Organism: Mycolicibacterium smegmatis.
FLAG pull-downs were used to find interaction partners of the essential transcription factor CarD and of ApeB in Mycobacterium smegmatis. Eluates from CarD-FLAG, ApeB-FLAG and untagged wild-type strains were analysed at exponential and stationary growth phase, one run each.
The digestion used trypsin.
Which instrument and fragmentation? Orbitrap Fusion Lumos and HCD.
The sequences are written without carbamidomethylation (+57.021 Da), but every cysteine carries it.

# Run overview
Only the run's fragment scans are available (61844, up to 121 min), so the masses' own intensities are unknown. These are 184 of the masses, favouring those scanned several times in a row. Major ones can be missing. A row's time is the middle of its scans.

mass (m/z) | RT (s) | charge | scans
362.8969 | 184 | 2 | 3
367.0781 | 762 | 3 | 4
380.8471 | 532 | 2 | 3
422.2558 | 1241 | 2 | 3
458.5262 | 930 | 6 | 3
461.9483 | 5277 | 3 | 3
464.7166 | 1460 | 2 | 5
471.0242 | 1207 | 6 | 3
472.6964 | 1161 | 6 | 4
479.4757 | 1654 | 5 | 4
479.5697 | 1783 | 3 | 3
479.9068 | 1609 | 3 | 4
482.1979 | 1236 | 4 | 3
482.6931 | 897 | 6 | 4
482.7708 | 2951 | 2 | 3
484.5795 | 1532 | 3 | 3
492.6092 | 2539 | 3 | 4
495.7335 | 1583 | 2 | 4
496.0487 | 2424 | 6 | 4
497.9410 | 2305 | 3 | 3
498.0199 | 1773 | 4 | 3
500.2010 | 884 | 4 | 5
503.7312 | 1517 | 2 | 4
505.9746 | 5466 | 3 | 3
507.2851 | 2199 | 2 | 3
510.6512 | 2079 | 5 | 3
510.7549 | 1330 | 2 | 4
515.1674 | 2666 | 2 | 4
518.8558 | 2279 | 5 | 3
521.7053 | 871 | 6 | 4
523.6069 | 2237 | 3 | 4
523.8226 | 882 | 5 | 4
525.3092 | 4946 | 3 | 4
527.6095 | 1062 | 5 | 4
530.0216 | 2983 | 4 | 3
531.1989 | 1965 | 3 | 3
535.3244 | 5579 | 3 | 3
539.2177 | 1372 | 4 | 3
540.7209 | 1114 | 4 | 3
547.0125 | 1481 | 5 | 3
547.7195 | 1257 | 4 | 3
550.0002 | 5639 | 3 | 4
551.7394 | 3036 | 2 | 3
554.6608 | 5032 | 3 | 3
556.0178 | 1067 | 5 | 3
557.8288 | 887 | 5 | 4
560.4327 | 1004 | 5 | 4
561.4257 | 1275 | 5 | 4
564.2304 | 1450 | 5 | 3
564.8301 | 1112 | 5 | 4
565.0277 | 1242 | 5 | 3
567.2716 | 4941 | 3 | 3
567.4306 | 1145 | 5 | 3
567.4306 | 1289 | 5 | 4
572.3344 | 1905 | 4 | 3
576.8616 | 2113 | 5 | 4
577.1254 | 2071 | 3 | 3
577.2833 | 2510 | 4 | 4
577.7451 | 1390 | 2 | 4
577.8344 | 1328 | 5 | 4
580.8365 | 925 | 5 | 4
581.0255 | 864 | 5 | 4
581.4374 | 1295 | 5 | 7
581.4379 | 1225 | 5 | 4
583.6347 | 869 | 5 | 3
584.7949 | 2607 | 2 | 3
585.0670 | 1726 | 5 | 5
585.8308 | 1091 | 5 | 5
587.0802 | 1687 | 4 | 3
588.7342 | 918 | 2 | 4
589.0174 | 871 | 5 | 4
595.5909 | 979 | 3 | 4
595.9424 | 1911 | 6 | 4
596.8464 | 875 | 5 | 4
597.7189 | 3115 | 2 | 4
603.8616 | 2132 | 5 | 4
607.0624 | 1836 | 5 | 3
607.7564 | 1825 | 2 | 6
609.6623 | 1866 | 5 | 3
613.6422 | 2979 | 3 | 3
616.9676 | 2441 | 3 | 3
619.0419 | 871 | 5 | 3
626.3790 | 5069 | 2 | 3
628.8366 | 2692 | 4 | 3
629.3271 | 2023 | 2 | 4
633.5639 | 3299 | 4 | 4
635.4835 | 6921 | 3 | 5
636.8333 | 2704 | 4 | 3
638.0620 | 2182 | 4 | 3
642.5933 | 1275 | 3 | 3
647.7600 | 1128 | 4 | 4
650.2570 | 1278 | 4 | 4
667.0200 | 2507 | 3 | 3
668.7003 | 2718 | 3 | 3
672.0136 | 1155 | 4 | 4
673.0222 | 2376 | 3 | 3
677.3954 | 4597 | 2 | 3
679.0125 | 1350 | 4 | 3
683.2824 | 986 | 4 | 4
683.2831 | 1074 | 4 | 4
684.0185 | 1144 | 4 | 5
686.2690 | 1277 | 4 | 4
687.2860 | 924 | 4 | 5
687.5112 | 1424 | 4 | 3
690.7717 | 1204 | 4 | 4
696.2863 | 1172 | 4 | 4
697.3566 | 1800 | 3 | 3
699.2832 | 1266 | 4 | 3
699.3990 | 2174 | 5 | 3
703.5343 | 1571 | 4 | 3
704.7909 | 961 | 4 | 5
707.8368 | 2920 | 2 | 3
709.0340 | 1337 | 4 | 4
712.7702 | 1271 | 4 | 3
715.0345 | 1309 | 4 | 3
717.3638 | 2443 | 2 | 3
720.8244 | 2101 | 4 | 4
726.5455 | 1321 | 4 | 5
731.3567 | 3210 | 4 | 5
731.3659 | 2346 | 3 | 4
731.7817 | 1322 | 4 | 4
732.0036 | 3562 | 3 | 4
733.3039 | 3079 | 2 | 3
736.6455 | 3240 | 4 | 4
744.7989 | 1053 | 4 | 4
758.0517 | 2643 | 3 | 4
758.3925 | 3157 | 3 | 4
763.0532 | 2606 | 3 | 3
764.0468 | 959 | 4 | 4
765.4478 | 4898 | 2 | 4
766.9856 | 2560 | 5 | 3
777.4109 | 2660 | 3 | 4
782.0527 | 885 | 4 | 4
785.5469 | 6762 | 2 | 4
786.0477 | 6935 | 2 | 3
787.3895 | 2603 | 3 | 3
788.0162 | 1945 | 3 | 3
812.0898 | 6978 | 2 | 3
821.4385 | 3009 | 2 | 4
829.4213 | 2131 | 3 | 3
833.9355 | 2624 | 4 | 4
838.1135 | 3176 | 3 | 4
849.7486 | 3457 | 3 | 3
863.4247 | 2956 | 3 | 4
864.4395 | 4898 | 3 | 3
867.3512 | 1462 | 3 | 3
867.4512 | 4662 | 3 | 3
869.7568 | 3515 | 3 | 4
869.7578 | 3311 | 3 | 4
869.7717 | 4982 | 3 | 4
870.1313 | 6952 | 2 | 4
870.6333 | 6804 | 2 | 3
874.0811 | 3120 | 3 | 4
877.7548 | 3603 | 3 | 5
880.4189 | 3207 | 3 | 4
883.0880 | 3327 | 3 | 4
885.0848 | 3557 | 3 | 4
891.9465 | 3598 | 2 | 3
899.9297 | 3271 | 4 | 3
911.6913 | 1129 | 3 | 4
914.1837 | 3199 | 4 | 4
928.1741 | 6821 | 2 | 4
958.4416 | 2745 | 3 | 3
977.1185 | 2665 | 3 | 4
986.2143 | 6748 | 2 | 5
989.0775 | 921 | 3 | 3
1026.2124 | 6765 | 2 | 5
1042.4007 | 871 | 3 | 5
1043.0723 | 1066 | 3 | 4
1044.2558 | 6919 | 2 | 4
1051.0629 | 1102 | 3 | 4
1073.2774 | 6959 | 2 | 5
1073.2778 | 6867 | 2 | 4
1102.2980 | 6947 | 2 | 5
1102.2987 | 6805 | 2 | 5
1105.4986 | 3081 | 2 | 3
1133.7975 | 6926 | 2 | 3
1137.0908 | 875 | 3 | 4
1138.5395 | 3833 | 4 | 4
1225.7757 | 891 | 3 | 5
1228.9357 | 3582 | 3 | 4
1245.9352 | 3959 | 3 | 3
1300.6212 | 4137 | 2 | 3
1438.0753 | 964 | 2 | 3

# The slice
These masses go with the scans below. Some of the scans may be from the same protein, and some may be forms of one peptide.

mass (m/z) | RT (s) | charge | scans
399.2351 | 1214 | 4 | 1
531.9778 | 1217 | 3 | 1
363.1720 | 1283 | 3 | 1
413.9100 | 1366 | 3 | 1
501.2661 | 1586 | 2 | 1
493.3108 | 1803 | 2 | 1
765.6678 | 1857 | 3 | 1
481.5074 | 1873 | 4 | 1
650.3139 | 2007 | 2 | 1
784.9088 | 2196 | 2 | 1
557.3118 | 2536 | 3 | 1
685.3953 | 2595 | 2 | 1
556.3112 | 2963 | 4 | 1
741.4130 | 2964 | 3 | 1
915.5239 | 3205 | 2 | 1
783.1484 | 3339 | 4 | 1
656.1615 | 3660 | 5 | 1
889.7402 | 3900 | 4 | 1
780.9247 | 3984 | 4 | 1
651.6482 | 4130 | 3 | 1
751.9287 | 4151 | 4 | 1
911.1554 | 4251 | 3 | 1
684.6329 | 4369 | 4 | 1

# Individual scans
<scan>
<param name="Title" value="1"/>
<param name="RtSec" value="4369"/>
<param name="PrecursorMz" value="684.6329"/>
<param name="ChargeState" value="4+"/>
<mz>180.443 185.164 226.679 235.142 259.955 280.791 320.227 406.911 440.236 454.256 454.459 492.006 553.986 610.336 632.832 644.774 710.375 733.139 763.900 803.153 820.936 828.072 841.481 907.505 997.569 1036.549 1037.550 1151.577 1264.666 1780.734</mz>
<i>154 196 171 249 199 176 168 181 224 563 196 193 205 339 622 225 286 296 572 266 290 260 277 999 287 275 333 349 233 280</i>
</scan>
Best match: LATQIGSGLVGVLYVLDEPSIGLHQR
Posterior probability: 90%
Annotated peaks:
y(3): 440.236
y(5): 610.336
y(8): 907.505
y(8)^2: 454.256
y(9): 1036.549
y(10): 1151.577
y(11): 1264.666
y(11)^2: 632.832
y(13)^2: 763.900
b(9): 841.481
b(11): 997.569
b(8)-H2O: 710.375
y(9)+i: 1037.550

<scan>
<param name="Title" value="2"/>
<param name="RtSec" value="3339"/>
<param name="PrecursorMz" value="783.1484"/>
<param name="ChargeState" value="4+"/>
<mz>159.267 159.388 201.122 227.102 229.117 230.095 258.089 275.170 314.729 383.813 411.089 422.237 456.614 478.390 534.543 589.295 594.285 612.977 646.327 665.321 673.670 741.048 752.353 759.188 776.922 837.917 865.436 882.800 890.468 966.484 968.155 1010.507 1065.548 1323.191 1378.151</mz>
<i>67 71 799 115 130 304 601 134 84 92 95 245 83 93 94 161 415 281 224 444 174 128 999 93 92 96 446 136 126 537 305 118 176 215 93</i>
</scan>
Best match: DIPCPECNGTRLKPEILAVTLSAGDFGAK
Posterior probability: 90%
Annotated peaks:
y(3): 275.170
y(4): 422.237
y(6): 594.285
y(7): 665.321
y(8): 752.353
y(9): 865.436
y(10): 966.484
y(11): 1065.548
b(2): 229.117
a(2): 201.122
int PE: 227.102
int PC-CO: 230.095
int PC: 258.089

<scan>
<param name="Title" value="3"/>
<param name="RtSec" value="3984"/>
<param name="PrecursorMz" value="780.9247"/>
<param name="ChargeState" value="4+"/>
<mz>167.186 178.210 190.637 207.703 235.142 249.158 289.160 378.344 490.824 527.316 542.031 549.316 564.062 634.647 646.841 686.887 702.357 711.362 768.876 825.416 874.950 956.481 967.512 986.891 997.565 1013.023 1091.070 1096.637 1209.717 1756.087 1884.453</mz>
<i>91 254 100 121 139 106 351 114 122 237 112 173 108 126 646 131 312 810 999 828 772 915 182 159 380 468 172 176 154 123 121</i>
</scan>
Relative to scan 1, this peptide measures about 385.17 Da heavier. The peaks in common include scan 1's b(11). Shifted by that mass, divided by the ion's charge: scan 1's y(8)^2 to 646.841 (y(11)^2 here), y(13)^2 to 956.481 (y(16)^2 here).
Best match: LATQIGSGLVGVLYVLDEPSIGLHQRDNR
Posterior probability: 90%
Annotated peaks:
y(2): 289.160
y(11)^2: 646.841
y(12)^2: 711.362
y(13)^2: 768.876
y(15)^2: 874.950
y(16)^2: 956.481
y(17)^2: 1013.023
y(19)^2: 1091.070
b(5): 527.316
b(11): 997.565
b(12): 1096.637
b(13): 1209.717
y(12)-H2O^2: 702.357

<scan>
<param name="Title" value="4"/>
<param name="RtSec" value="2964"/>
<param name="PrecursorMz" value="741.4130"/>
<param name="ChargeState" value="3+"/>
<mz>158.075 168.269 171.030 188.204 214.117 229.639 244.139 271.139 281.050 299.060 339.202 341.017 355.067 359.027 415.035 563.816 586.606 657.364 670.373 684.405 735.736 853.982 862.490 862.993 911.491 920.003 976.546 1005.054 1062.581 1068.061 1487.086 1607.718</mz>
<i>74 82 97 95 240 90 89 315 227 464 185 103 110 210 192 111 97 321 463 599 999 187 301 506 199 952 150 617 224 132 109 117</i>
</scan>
Best match: VNGLDQLDKLVRVDQSPIGR
Posterior probability: 90%
Annotated peaks:
y(6): 657.364
y(10)^2: 563.816
y(12)^2: 684.405
y(15)^2: 862.490
y(16)^2: 920.003
y(17)^2: 976.546
y(18)^2: 1005.054
y(18)^3: 670.373
b(2): 214.117
b(3): 271.139
y(15)-NH3^2: 853.982
y(16)-NH3^2: 911.491
prec-NH3^3: 735.736
y(15)^2+i: 862.993

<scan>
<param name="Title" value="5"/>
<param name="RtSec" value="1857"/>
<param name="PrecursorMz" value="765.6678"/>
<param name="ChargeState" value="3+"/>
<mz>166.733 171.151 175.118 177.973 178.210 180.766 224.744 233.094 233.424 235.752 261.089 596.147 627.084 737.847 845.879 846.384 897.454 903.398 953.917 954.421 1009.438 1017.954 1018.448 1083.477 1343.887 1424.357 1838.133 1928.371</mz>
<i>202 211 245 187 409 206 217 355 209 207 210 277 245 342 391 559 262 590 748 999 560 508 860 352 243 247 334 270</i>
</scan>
Best match: MEQTDSEQMKERYEGFMR
Posterior probability: 90%
Annotated peaks:
y(1): 175.118
y(11)^2: 737.847
y(13)^2: 845.879
y(14)^2: 903.398
y(15)^2: 953.917
y(16)^2: 1017.954
b(2): 261.089
y(16)-NH3^2: 1009.438
a(2): 233.094
y(13)^2+i: 846.384
y(15)^2+i: 954.421
y(16)^2+i: 1018.448

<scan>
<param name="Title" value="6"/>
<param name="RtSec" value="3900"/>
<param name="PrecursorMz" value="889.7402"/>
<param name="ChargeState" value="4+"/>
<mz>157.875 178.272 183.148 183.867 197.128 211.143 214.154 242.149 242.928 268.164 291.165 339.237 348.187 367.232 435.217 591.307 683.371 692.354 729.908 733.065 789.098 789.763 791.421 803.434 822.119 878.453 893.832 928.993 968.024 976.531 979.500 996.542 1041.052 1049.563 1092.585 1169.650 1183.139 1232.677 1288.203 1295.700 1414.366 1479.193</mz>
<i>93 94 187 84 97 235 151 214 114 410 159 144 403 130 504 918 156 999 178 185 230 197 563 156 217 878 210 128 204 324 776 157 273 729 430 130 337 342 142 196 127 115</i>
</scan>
Best match: QITVVGARENNLKEIDVAFPLGVLTSVTGVSGSGK
Posterior probability: 90%
Annotated peaks:
y(3): 291.165
y(4): 348.187
y(5): 435.217
y(7): 591.307
y(8): 692.354
y(9): 791.421
y(10): 878.453
y(11): 979.500
y(12): 1092.585
y(16)^2: 729.908
y(17)^2: 803.434
b(2): 242.149
b(12): 1295.700
b(19)^2: 1049.563
b(22)^2: 1183.139
b(22)^3: 789.098
b(23)^2: 1232.677
b(23)^3: 822.119
b(19)-NH3^2: 1041.052
a(2): 214.154
int PL-CO: 183.148
int PL: 211.143
int PLG: 268.164
int PLGV: 367.232

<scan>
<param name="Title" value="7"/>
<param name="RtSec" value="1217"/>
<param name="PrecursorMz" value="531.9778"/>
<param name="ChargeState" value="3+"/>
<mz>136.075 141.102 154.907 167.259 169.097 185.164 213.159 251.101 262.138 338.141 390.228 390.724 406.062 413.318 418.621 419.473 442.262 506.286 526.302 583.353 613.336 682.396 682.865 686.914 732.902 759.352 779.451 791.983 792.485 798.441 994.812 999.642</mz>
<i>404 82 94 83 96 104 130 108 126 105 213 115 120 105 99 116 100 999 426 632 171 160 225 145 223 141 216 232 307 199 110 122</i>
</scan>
Best match: LVRVDQSPIGRTPR
Posterior probability: 90%
Annotated peaks:
y(8)^2: 442.262
y(9)^2: 506.286
y(11)^2: 613.336
b(2): 213.159
b(5): 583.353
b(7): 798.441
y(6)-NH3: 682.396
y(7)-NH3: 779.451
y(7)-NH3^2: 390.228
y(12)-NH3^2: 682.865
b(7)-H2O^2: 390.724
a(2): 185.164
prec-NH3^3: 526.302

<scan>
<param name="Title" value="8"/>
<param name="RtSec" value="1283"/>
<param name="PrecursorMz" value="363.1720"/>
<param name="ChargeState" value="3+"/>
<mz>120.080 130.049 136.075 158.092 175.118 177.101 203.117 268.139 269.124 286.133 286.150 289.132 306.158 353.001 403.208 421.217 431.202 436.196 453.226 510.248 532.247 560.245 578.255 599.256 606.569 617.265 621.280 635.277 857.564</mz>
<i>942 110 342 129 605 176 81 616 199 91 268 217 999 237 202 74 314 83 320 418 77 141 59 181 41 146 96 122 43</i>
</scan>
Best match: ERYEGFMR
Posterior probability: 99%
Annotated peaks:
y(1): 175.118
y(2): 306.158
y(3): 453.226
y(4): 510.248
b(2): 286.150
b(4): 578.255
b(5): 635.277
y(1)-NH3: 158.092
y(2)-NH3: 289.132
y(3)-NH3: 436.196
y(5)-H2O: 621.280
b(2)-H2O: 268.139
b(2)-NH3: 269.124
b(3)-H2O: 431.202
b(4)-H2O: 560.245
b(5)-H2O: 617.265
a(3): 421.217
F immonium: 120.080
Y immonium: 136.075

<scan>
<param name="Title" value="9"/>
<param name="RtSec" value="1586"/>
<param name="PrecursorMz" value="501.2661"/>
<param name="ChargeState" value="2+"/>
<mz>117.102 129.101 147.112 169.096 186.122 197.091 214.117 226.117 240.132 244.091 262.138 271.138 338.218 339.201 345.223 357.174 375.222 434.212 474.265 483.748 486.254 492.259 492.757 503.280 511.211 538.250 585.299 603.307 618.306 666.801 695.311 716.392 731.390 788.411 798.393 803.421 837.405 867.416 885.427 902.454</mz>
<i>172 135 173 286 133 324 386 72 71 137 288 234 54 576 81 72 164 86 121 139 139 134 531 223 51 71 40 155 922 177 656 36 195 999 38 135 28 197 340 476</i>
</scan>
Best match: VNGLDQLDK
Posterior probability: 99%
Annotated peaks:
y(1): 147.112
y(2): 262.138
y(3): 375.222
y(4): 503.280
y(5): 618.306
y(6): 731.390
y(7): 788.411
y(8): 902.454
b(2): 214.117
b(3): 271.138
y(1)-H2O: 129.101
y(4)-NH3: 486.254
y(8)-NH3: 885.427
b(2)-NH3: 197.091
b(8)-H2O: 837.405
a(2): 186.122
prec-H2O^2: 492.259
int DQ: 244.091
int LDQ: 357.174

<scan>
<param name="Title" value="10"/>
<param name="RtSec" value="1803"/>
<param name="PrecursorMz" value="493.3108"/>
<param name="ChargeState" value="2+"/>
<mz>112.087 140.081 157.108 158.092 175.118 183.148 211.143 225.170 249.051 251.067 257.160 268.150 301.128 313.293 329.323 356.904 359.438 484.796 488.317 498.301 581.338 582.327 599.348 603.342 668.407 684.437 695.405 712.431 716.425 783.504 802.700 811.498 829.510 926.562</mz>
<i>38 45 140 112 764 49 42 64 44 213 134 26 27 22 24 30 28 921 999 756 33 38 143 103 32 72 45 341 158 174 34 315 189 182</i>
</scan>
Best match: RLIDTLVR
Posterior probability: 99%
Annotated peaks:
y(1): 175.118
y(4): 488.317
y(5): 603.342
y(6): 716.425
y(7): 829.510
b(4): 498.301
b(5): 599.348
b(6): 712.431
b(7): 811.498
y(1)-H2O: 157.108
y(1)-NH3: 158.092
y(2)-NH3: 257.160
b(5)-H2O: 581.338
b(5)-NH3: 582.327
b(6)-NH3: 695.405
a(6): 684.437
a(7): 783.504
prec-NH3^2: 484.796
R-NH3 immonium: 112.087

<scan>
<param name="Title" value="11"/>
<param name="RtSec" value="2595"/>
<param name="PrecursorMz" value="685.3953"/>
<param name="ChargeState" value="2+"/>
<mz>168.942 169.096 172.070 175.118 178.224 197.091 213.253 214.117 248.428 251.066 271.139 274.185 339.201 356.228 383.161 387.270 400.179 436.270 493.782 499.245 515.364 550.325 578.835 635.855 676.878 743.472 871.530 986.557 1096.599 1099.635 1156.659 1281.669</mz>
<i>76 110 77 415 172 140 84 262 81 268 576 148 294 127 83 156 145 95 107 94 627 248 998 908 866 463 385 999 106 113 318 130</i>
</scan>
Against scan 9, this peptide measures about 368.26 Da heavier. The peaks in common include that scan's b(2) and b(3). Shifted by that mass: scan 9's y(1) to 515.364 (y(4) here), y(3) to 743.472 (y(6) here), y(4) to 871.530 (y(7) here), y(5) to 986.557 (y(8) here), y(6) to 1099.635 (y(9) here).
Best match: VNGLDQLDKLVR
Posterior probability: 99%
Annotated peaks:
y(1): 175.118
y(2): 274.185
y(3): 387.270
y(4): 515.364
y(6): 743.472
y(7): 871.530
y(7)^2: 436.270
y(8): 986.557
y(8)^2: 493.782
y(9): 1099.635
y(9)^2: 550.325
y(10): 1156.659
y(10)^2: 578.835
y(11)^2: 635.855
b(2): 214.117
b(3): 271.139
b(5): 499.245
b(10): 1096.599
b(2)-NH3: 197.091
prec-NH3^2: 676.878
int NG: 172.070
int NGLD: 400.179

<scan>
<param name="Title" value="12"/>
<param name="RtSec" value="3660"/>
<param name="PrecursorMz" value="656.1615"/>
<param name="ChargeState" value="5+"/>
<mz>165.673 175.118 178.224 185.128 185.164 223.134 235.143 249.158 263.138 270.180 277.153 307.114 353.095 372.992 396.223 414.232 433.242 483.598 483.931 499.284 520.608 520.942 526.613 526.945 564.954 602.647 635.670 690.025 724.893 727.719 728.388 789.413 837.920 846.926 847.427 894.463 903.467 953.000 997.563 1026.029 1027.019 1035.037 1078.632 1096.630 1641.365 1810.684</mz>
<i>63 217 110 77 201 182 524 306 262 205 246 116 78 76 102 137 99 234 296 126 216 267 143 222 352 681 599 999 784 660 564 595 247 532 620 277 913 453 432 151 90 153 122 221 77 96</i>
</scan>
Relative to scan 3, this peptide measures about 156.10 Da heavier. Shared peaks include scan 3's b(11) and b(12). Shifted by that mass, divided by the ion's charge: scan 3's y(11)^2 to 724.893 (y(12)^2 here), y(12)^2 to 789.413 (y(13)^2 here), y(13)^2 to 846.926 (y(14)^2 here), y(15)^2 to 953.000 (y(16)^2 here).
Best match: LATQIGSGLVGVLYVLDEPSIGLHQRDNRR
Posterior probability: 90%
Annotated peaks:
y(1): 175.118
y(3)^2: 223.134
y(12)^2: 724.893
y(12)^3: 483.598
y(13)^2: 789.413
y(13)^3: 526.613
y(14)^2: 846.926
y(14)^3: 564.954
y(15)^2: 903.467
y(15)^3: 602.647
y(16)^2: 953.000
y(16)^3: 635.670
y(17)^3: 690.025
y(18)^3: 727.719
b(2): 185.128
b(4): 414.232
b(8): 728.388
b(11): 997.563
b(12): 1096.630
y(14)-H2O^2: 837.920
y(15)-H2O^2: 894.463
y(17)-NH3^2: 1026.029
b(4)-H2O: 396.223
int YV-CO: 235.143
int LY-CO: 249.158
int YV: 263.138
int GLV: 270.180
int LY: 277.153
int GVLY: 433.242
y(12)^3+i: 483.931
y(13)^3+i: 526.945
y(14)^2+i: 847.427

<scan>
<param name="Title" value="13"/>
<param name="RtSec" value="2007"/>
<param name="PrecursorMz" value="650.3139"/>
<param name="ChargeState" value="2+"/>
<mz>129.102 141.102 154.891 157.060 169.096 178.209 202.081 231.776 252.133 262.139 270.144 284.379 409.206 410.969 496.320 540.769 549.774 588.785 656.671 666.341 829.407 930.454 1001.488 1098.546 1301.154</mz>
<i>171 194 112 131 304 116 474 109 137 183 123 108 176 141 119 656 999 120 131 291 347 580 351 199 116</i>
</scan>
Best match: SNPATYTGVFDK
Posterior probability: 99%
Annotated peaks:
y(2): 262.139
y(3): 409.206
y(6): 666.341
y(7): 829.407
y(8): 930.454
y(9): 1001.488
y(10): 1098.546
y(10)^2: 549.774
b(2): 202.081
y(1)-H2O: 129.102
y(10)-H2O^2: 540.769
int PA-CO: 141.102
int PA: 169.096
int PAT-H2O: 252.133
int PAT: 270.144

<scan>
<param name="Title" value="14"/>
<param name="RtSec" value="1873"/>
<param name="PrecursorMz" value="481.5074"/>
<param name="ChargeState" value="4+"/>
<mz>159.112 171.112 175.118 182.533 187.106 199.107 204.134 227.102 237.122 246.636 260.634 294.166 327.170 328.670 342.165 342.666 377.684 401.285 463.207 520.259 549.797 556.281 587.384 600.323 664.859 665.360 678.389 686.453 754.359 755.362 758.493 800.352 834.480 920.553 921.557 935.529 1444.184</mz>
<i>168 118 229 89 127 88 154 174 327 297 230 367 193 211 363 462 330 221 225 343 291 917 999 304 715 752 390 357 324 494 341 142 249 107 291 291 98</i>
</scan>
Best match: TPRSNPATYTGVFDKIR
Posterior probability: 99%
Annotated peaks:
y(1): 175.118
y(5): 678.389
y(7): 834.480
y(8): 935.529
y(9)^2: 549.797
y(10)^2: 600.323
b(2): 199.107
b(5): 556.281
b(6)^2: 327.170
b(14)^2: 754.359
a(2): 171.112
Probably mixed in: RHPEYAVSVLLR [z=3] - b(2) 294.166, y(3) 401.285, b(4) 520.259, y(5) 587.384, y(6) 686.453, y(8) 920.553

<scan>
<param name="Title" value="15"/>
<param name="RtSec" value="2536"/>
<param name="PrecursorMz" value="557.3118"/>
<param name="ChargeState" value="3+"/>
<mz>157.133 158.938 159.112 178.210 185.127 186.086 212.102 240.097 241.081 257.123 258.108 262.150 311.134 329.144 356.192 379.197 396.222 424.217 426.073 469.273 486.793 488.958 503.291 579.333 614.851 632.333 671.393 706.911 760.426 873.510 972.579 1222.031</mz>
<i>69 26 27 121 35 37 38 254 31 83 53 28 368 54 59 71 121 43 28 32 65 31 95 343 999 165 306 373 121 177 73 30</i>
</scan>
Best match: EQAIAGQVLKEIQSR
Posterior probability: 99%
Annotated peaks:
y(2): 262.150
y(4): 503.291
y(5): 632.333
y(6): 760.426
y(7): 873.510
y(8): 972.579
y(8)^2: 486.793
y(10)^2: 579.333
y(11)^2: 614.851
y(12)^2: 671.393
y(13)^2: 706.911
b(2): 258.108
b(3): 329.144
b(2)-H2O: 240.097
b(2)-NH3: 241.081
b(3)-H2O: 311.134
b(4)-H2O: 424.217
int AI-CO: 157.133
int AI: 185.127
int GQ: 186.086
int AGQ: 257.123
int AGQV: 356.192

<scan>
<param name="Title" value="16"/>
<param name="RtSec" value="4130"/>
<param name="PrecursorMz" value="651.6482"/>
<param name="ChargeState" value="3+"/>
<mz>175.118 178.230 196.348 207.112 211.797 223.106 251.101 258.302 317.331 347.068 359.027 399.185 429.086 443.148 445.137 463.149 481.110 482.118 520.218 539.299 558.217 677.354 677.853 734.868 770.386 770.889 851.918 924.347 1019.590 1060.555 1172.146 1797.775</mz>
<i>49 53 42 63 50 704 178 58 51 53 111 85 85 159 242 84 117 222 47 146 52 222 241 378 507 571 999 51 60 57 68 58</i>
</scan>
Best match: SYYADFEGVMAFLQRR
Posterior probability: 90%
Annotated peaks:
y(1): 175.118
y(9)^2: 539.299
y(11)^2: 677.354
y(12)^2: 734.868
y(13)^2: 770.386
y(14)^2: 851.918
b(2): 251.101
a(2): 223.106
y(11)^2+i: 677.853
y(13)^2+i: 770.889

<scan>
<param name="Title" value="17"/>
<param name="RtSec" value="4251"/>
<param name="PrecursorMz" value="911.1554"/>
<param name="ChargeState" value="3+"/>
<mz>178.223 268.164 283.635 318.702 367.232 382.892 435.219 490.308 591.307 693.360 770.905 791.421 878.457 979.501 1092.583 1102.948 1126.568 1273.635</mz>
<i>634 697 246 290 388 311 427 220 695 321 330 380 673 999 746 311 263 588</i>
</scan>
Compared with scan 6, this peptide measures about 824.49 Da lighter. The peaks in common include that scan's y(5), y(7), y(9), y(10), y(11) and y(12). Shifted by that mass, divided by the ion's charge: that scan's b(22)^2 to 770.905 (b(14)^2 here).
Best match: ENNLKEIDVAFPLGVLTSVTGVSGSGK
Posterior probability: 90%
Annotated peaks:
y(5): 435.219
y(7): 591.307
y(9): 791.421
y(10): 878.457
y(11): 979.501
y(12): 1092.583
b(10): 1126.568
b(11): 1273.635
b(14)^2: 770.905
int PLG: 268.164
int PLGV: 367.232

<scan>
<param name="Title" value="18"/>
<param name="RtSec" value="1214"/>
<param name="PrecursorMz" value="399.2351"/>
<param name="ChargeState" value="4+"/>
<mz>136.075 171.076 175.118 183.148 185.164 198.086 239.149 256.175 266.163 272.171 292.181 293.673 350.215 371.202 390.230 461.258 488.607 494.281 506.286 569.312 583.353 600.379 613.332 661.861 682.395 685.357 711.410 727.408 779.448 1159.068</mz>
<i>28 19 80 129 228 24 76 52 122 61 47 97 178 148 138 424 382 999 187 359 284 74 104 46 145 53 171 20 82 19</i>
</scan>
Same neutral mass as scan 7, at another charge and at about the same time. The peaks in common include scan 7's b(5), y(9)^2 and y(11)^2.
Best match: LVRVDQSPIGRTPR
Posterior probability: 99%
Annotated peaks:
y(1): 175.118
y(2): 272.171
y(5)^2: 293.673
y(6)^2: 350.215
y(7)^3: 266.163
y(9)^2: 506.286
y(11)^2: 613.332
y(12)^3: 461.258
y(13)^3: 494.281
b(5): 583.353
b(5)^2: 292.181
b(6): 711.410
y(5)-NH3: 569.312
y(6)-NH3: 682.395
y(7)-NH3: 779.448
y(7)-NH3^2: 390.230
a(2): 185.164
int VR: 256.175
int RVD: 371.202

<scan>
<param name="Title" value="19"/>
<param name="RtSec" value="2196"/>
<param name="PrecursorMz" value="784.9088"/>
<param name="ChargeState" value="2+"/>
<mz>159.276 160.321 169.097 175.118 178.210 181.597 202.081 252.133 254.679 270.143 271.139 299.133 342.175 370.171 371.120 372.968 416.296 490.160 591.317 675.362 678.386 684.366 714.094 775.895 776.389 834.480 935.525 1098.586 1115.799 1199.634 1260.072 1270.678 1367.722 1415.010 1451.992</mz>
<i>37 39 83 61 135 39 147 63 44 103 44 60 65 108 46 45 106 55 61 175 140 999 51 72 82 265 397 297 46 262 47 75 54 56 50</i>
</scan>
Compared with scan 13, the neutral mass is about 269.19 Da heavier. Recurring here: scan 13's b(2). Moved by the same mass: scan 13's y(3) to 678.386 (y(5) here), y(6) to 935.525 (y(8) here), y(7) to 1098.586 (y(9) here), y(8) to 1199.634 (y(10) here), y(9) to 1270.678 (y(11) here).
Best match: SNPATYTGVFDKIR
Posterior probability: 99%
Annotated peaks:
y(1): 175.118
y(3): 416.296
y(5): 678.386
y(7): 834.480
y(8): 935.525
y(9): 1098.586
y(10): 1199.634
y(11): 1270.678
y(12): 1367.722
y(12)^2: 684.366
b(2): 202.081
b(3): 299.133
b(4): 370.171
y(10)-H2O^2: 591.317
y(12)-H2O^2: 675.362
a(3): 271.139
a(4): 342.175
prec-H2O^2: 775.895
prec-NH3^2: 776.389
int PA: 169.097
int PAT-H2O: 252.133
int PAT: 270.143

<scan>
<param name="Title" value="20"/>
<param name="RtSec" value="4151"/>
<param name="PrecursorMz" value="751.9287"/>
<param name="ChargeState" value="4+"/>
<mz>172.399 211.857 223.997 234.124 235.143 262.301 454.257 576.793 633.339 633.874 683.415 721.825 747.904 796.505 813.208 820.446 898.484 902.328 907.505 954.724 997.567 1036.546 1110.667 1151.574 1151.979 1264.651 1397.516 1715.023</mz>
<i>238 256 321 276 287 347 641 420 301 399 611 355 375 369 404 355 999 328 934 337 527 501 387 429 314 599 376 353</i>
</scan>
Against scan 1, the neutral mass is about 269.18 Da heavier. Shared peaks include scan 1's y(8), y(8)^2, y(9), y(10) and y(11). Shifted by that mass, divided by the ion's charge: that scan's b(9) to 1110.667 (b(11) here), y(13)^2 to 898.484 (y(16)^2 here).
Best match: IRLATQIGSGLVGVLYVLDEPSIGLHQR
Posterior probability: 90%
Annotated peaks:
y(8): 907.505
y(8)^2: 454.257
y(9): 1036.546
y(10): 1151.574
y(11): 1264.651
y(14)^2: 820.446
y(16)^2: 898.484
b(6): 683.415
b(7): 796.505
b(10): 997.567
b(11): 1110.667
b(13)^2: 633.874

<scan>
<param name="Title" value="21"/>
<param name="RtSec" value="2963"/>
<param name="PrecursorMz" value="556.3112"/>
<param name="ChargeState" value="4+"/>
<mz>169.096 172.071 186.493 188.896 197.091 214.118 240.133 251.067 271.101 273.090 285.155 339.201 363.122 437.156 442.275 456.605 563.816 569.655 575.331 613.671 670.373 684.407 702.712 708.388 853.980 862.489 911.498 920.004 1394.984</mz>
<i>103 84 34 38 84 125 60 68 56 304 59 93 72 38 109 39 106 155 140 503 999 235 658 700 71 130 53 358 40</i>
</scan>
Same neutral mass as scan 4, in a different charge state and at about the same time. The peaks in common include that scan's b(2), y(10)^2, y(12)^2, y(15)^2, y(16)^2 and y(18)^3.
Best match: VNGLDQLDKLVRVDQSPIGR
Posterior probability: 90%
Annotated peaks:
y(4): 442.275
y(10)^2: 563.816
y(12)^2: 684.407
y(12)^3: 456.605
y(15)^2: 862.489
y(15)^3: 575.331
y(16)^2: 920.004
y(16)^3: 613.671
y(18)^3: 670.373
y(19)^3: 708.388
b(2): 214.118
y(15)-NH3^2: 853.980
y(16)-NH3^2: 911.498
b(2)-NH3: 197.091
int NG: 172.071
int NGL: 285.155

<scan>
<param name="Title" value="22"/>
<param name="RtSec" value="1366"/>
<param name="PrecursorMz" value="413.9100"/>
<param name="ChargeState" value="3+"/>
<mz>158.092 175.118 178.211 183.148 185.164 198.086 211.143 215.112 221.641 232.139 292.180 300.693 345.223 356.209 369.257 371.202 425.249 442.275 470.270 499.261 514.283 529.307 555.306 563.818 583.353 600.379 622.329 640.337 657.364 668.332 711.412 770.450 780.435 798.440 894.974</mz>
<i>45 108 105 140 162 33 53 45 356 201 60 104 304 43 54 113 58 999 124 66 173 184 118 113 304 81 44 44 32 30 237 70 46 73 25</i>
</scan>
Against scan 18, this peptide measures about 354.20 Da lighter. Recurring here: that scan's b(5), b(5)^2, b(6) and y(1).
Best match: LVRVDQSPIGR
Posterior probability: 99%
Annotated peaks:
y(1): 175.118
y(2): 232.139
y(3): 345.223
y(4): 442.275
y(4)^2: 221.641
y(5): 529.307
y(6): 657.364
y(9)^2: 514.283
y(10)^2: 563.818
b(3): 369.257
b(5): 583.353
b(5)^2: 292.180
b(6): 711.412
b(6)^2: 356.209
b(7): 798.440
y(1)-NH3: 158.092
y(2)-NH3: 215.112
y(4)-NH3: 425.249
y(6)-NH3: 640.337
y(10)-NH3^2: 555.306
b(7)-H2O: 780.435
a(2): 185.164
a(7): 770.450
int PI-CO: 183.148
int PI: 211.143
int RVD: 371.202
int VRVD: 470.270
int RVDQ: 499.261

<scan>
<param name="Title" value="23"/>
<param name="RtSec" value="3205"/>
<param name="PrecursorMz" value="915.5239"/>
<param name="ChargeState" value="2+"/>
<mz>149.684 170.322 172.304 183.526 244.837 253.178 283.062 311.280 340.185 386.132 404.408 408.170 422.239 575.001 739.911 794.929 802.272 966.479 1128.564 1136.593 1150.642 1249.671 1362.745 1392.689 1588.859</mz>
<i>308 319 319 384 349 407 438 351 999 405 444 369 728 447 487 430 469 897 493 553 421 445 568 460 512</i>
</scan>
Best match: LKPEILAVTLSAGDFGAK
Posterior probability: 90%
Annotated peaks:
y(4): 422.239
y(10): 966.479
y(12): 1136.593
y(13): 1249.671
y(14): 1362.745
y(16): 1588.859
y(16)^2: 794.929
int PEI: 340.185

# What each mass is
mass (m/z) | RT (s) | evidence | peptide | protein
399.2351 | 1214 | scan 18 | LVRVDQSPIGRTPR | uvrA
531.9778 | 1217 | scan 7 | LVRVDQSPIGRTPR | uvrA
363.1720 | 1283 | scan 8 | ERYEGFMR | uvrA
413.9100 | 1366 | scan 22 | LVRVDQSPIGR | uvrA
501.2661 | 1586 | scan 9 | VNGLDQLDK | uvrA
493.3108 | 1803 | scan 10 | RLIDTLVR | uvrA
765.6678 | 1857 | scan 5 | MEQTDSEQMKERYEGFMR | uvrA
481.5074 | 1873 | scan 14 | TPRSNPATYTGVFDKIR | uvrA
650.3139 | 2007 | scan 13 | SNPATYTGVFDK | uvrA
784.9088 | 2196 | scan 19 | SNPATYTGVFDKIR | uvrA
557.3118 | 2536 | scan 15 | EQAIAGQVLKEIQSR | uvrA
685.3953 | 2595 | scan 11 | VNGLDQLDKLVR | uvrA
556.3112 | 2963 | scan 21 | VNGLDQLDKLVRVDQSPIGR | uvrA
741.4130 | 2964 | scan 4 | VNGLDQLDKLVRVDQSPIGR | uvrA
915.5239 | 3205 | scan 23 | LKPEILAVTLSAGDFGAK | uvrA
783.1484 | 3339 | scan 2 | DIPCPECNGTRLKPEILAVTLSAGDFGAK | uvrA
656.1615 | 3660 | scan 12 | LATQIGSGLVGVLYVLDEPSIGLHQRDNRR | uvrA
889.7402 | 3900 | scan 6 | QITVVGARENNLKEIDVAFPLGVLTSVTGVSGSGK | uvrA
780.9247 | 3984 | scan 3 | LATQIGSGLVGVLYVLDEPSIGLHQRDNR | uvrA
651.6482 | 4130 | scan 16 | SYYADFEGVMAFLQRR | uvrA
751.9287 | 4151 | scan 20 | IRLATQIGSGLVGVLYVLDEPSIGLHQR | uvrA
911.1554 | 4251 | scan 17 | ENNLKEIDVAFPLGVLTSVTGVSGSGK | uvrA
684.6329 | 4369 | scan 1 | LATQIGSGLVGVLYVLDEPSIGLHQR | uvrA

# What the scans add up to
- Scans 1, 2, 3, 4, 5, 6, 7, 8, 9, 10, 11, 12, 13, 14, 15, 16, 17, 18, 19, 20, 21, 22 and 23: 21 peptides of UvrABC system protein A (uvrA, A0QYW4). These scans cover residues 375-437, 463-477, 506-544, 623-657 and 686-722 of its 964 residues.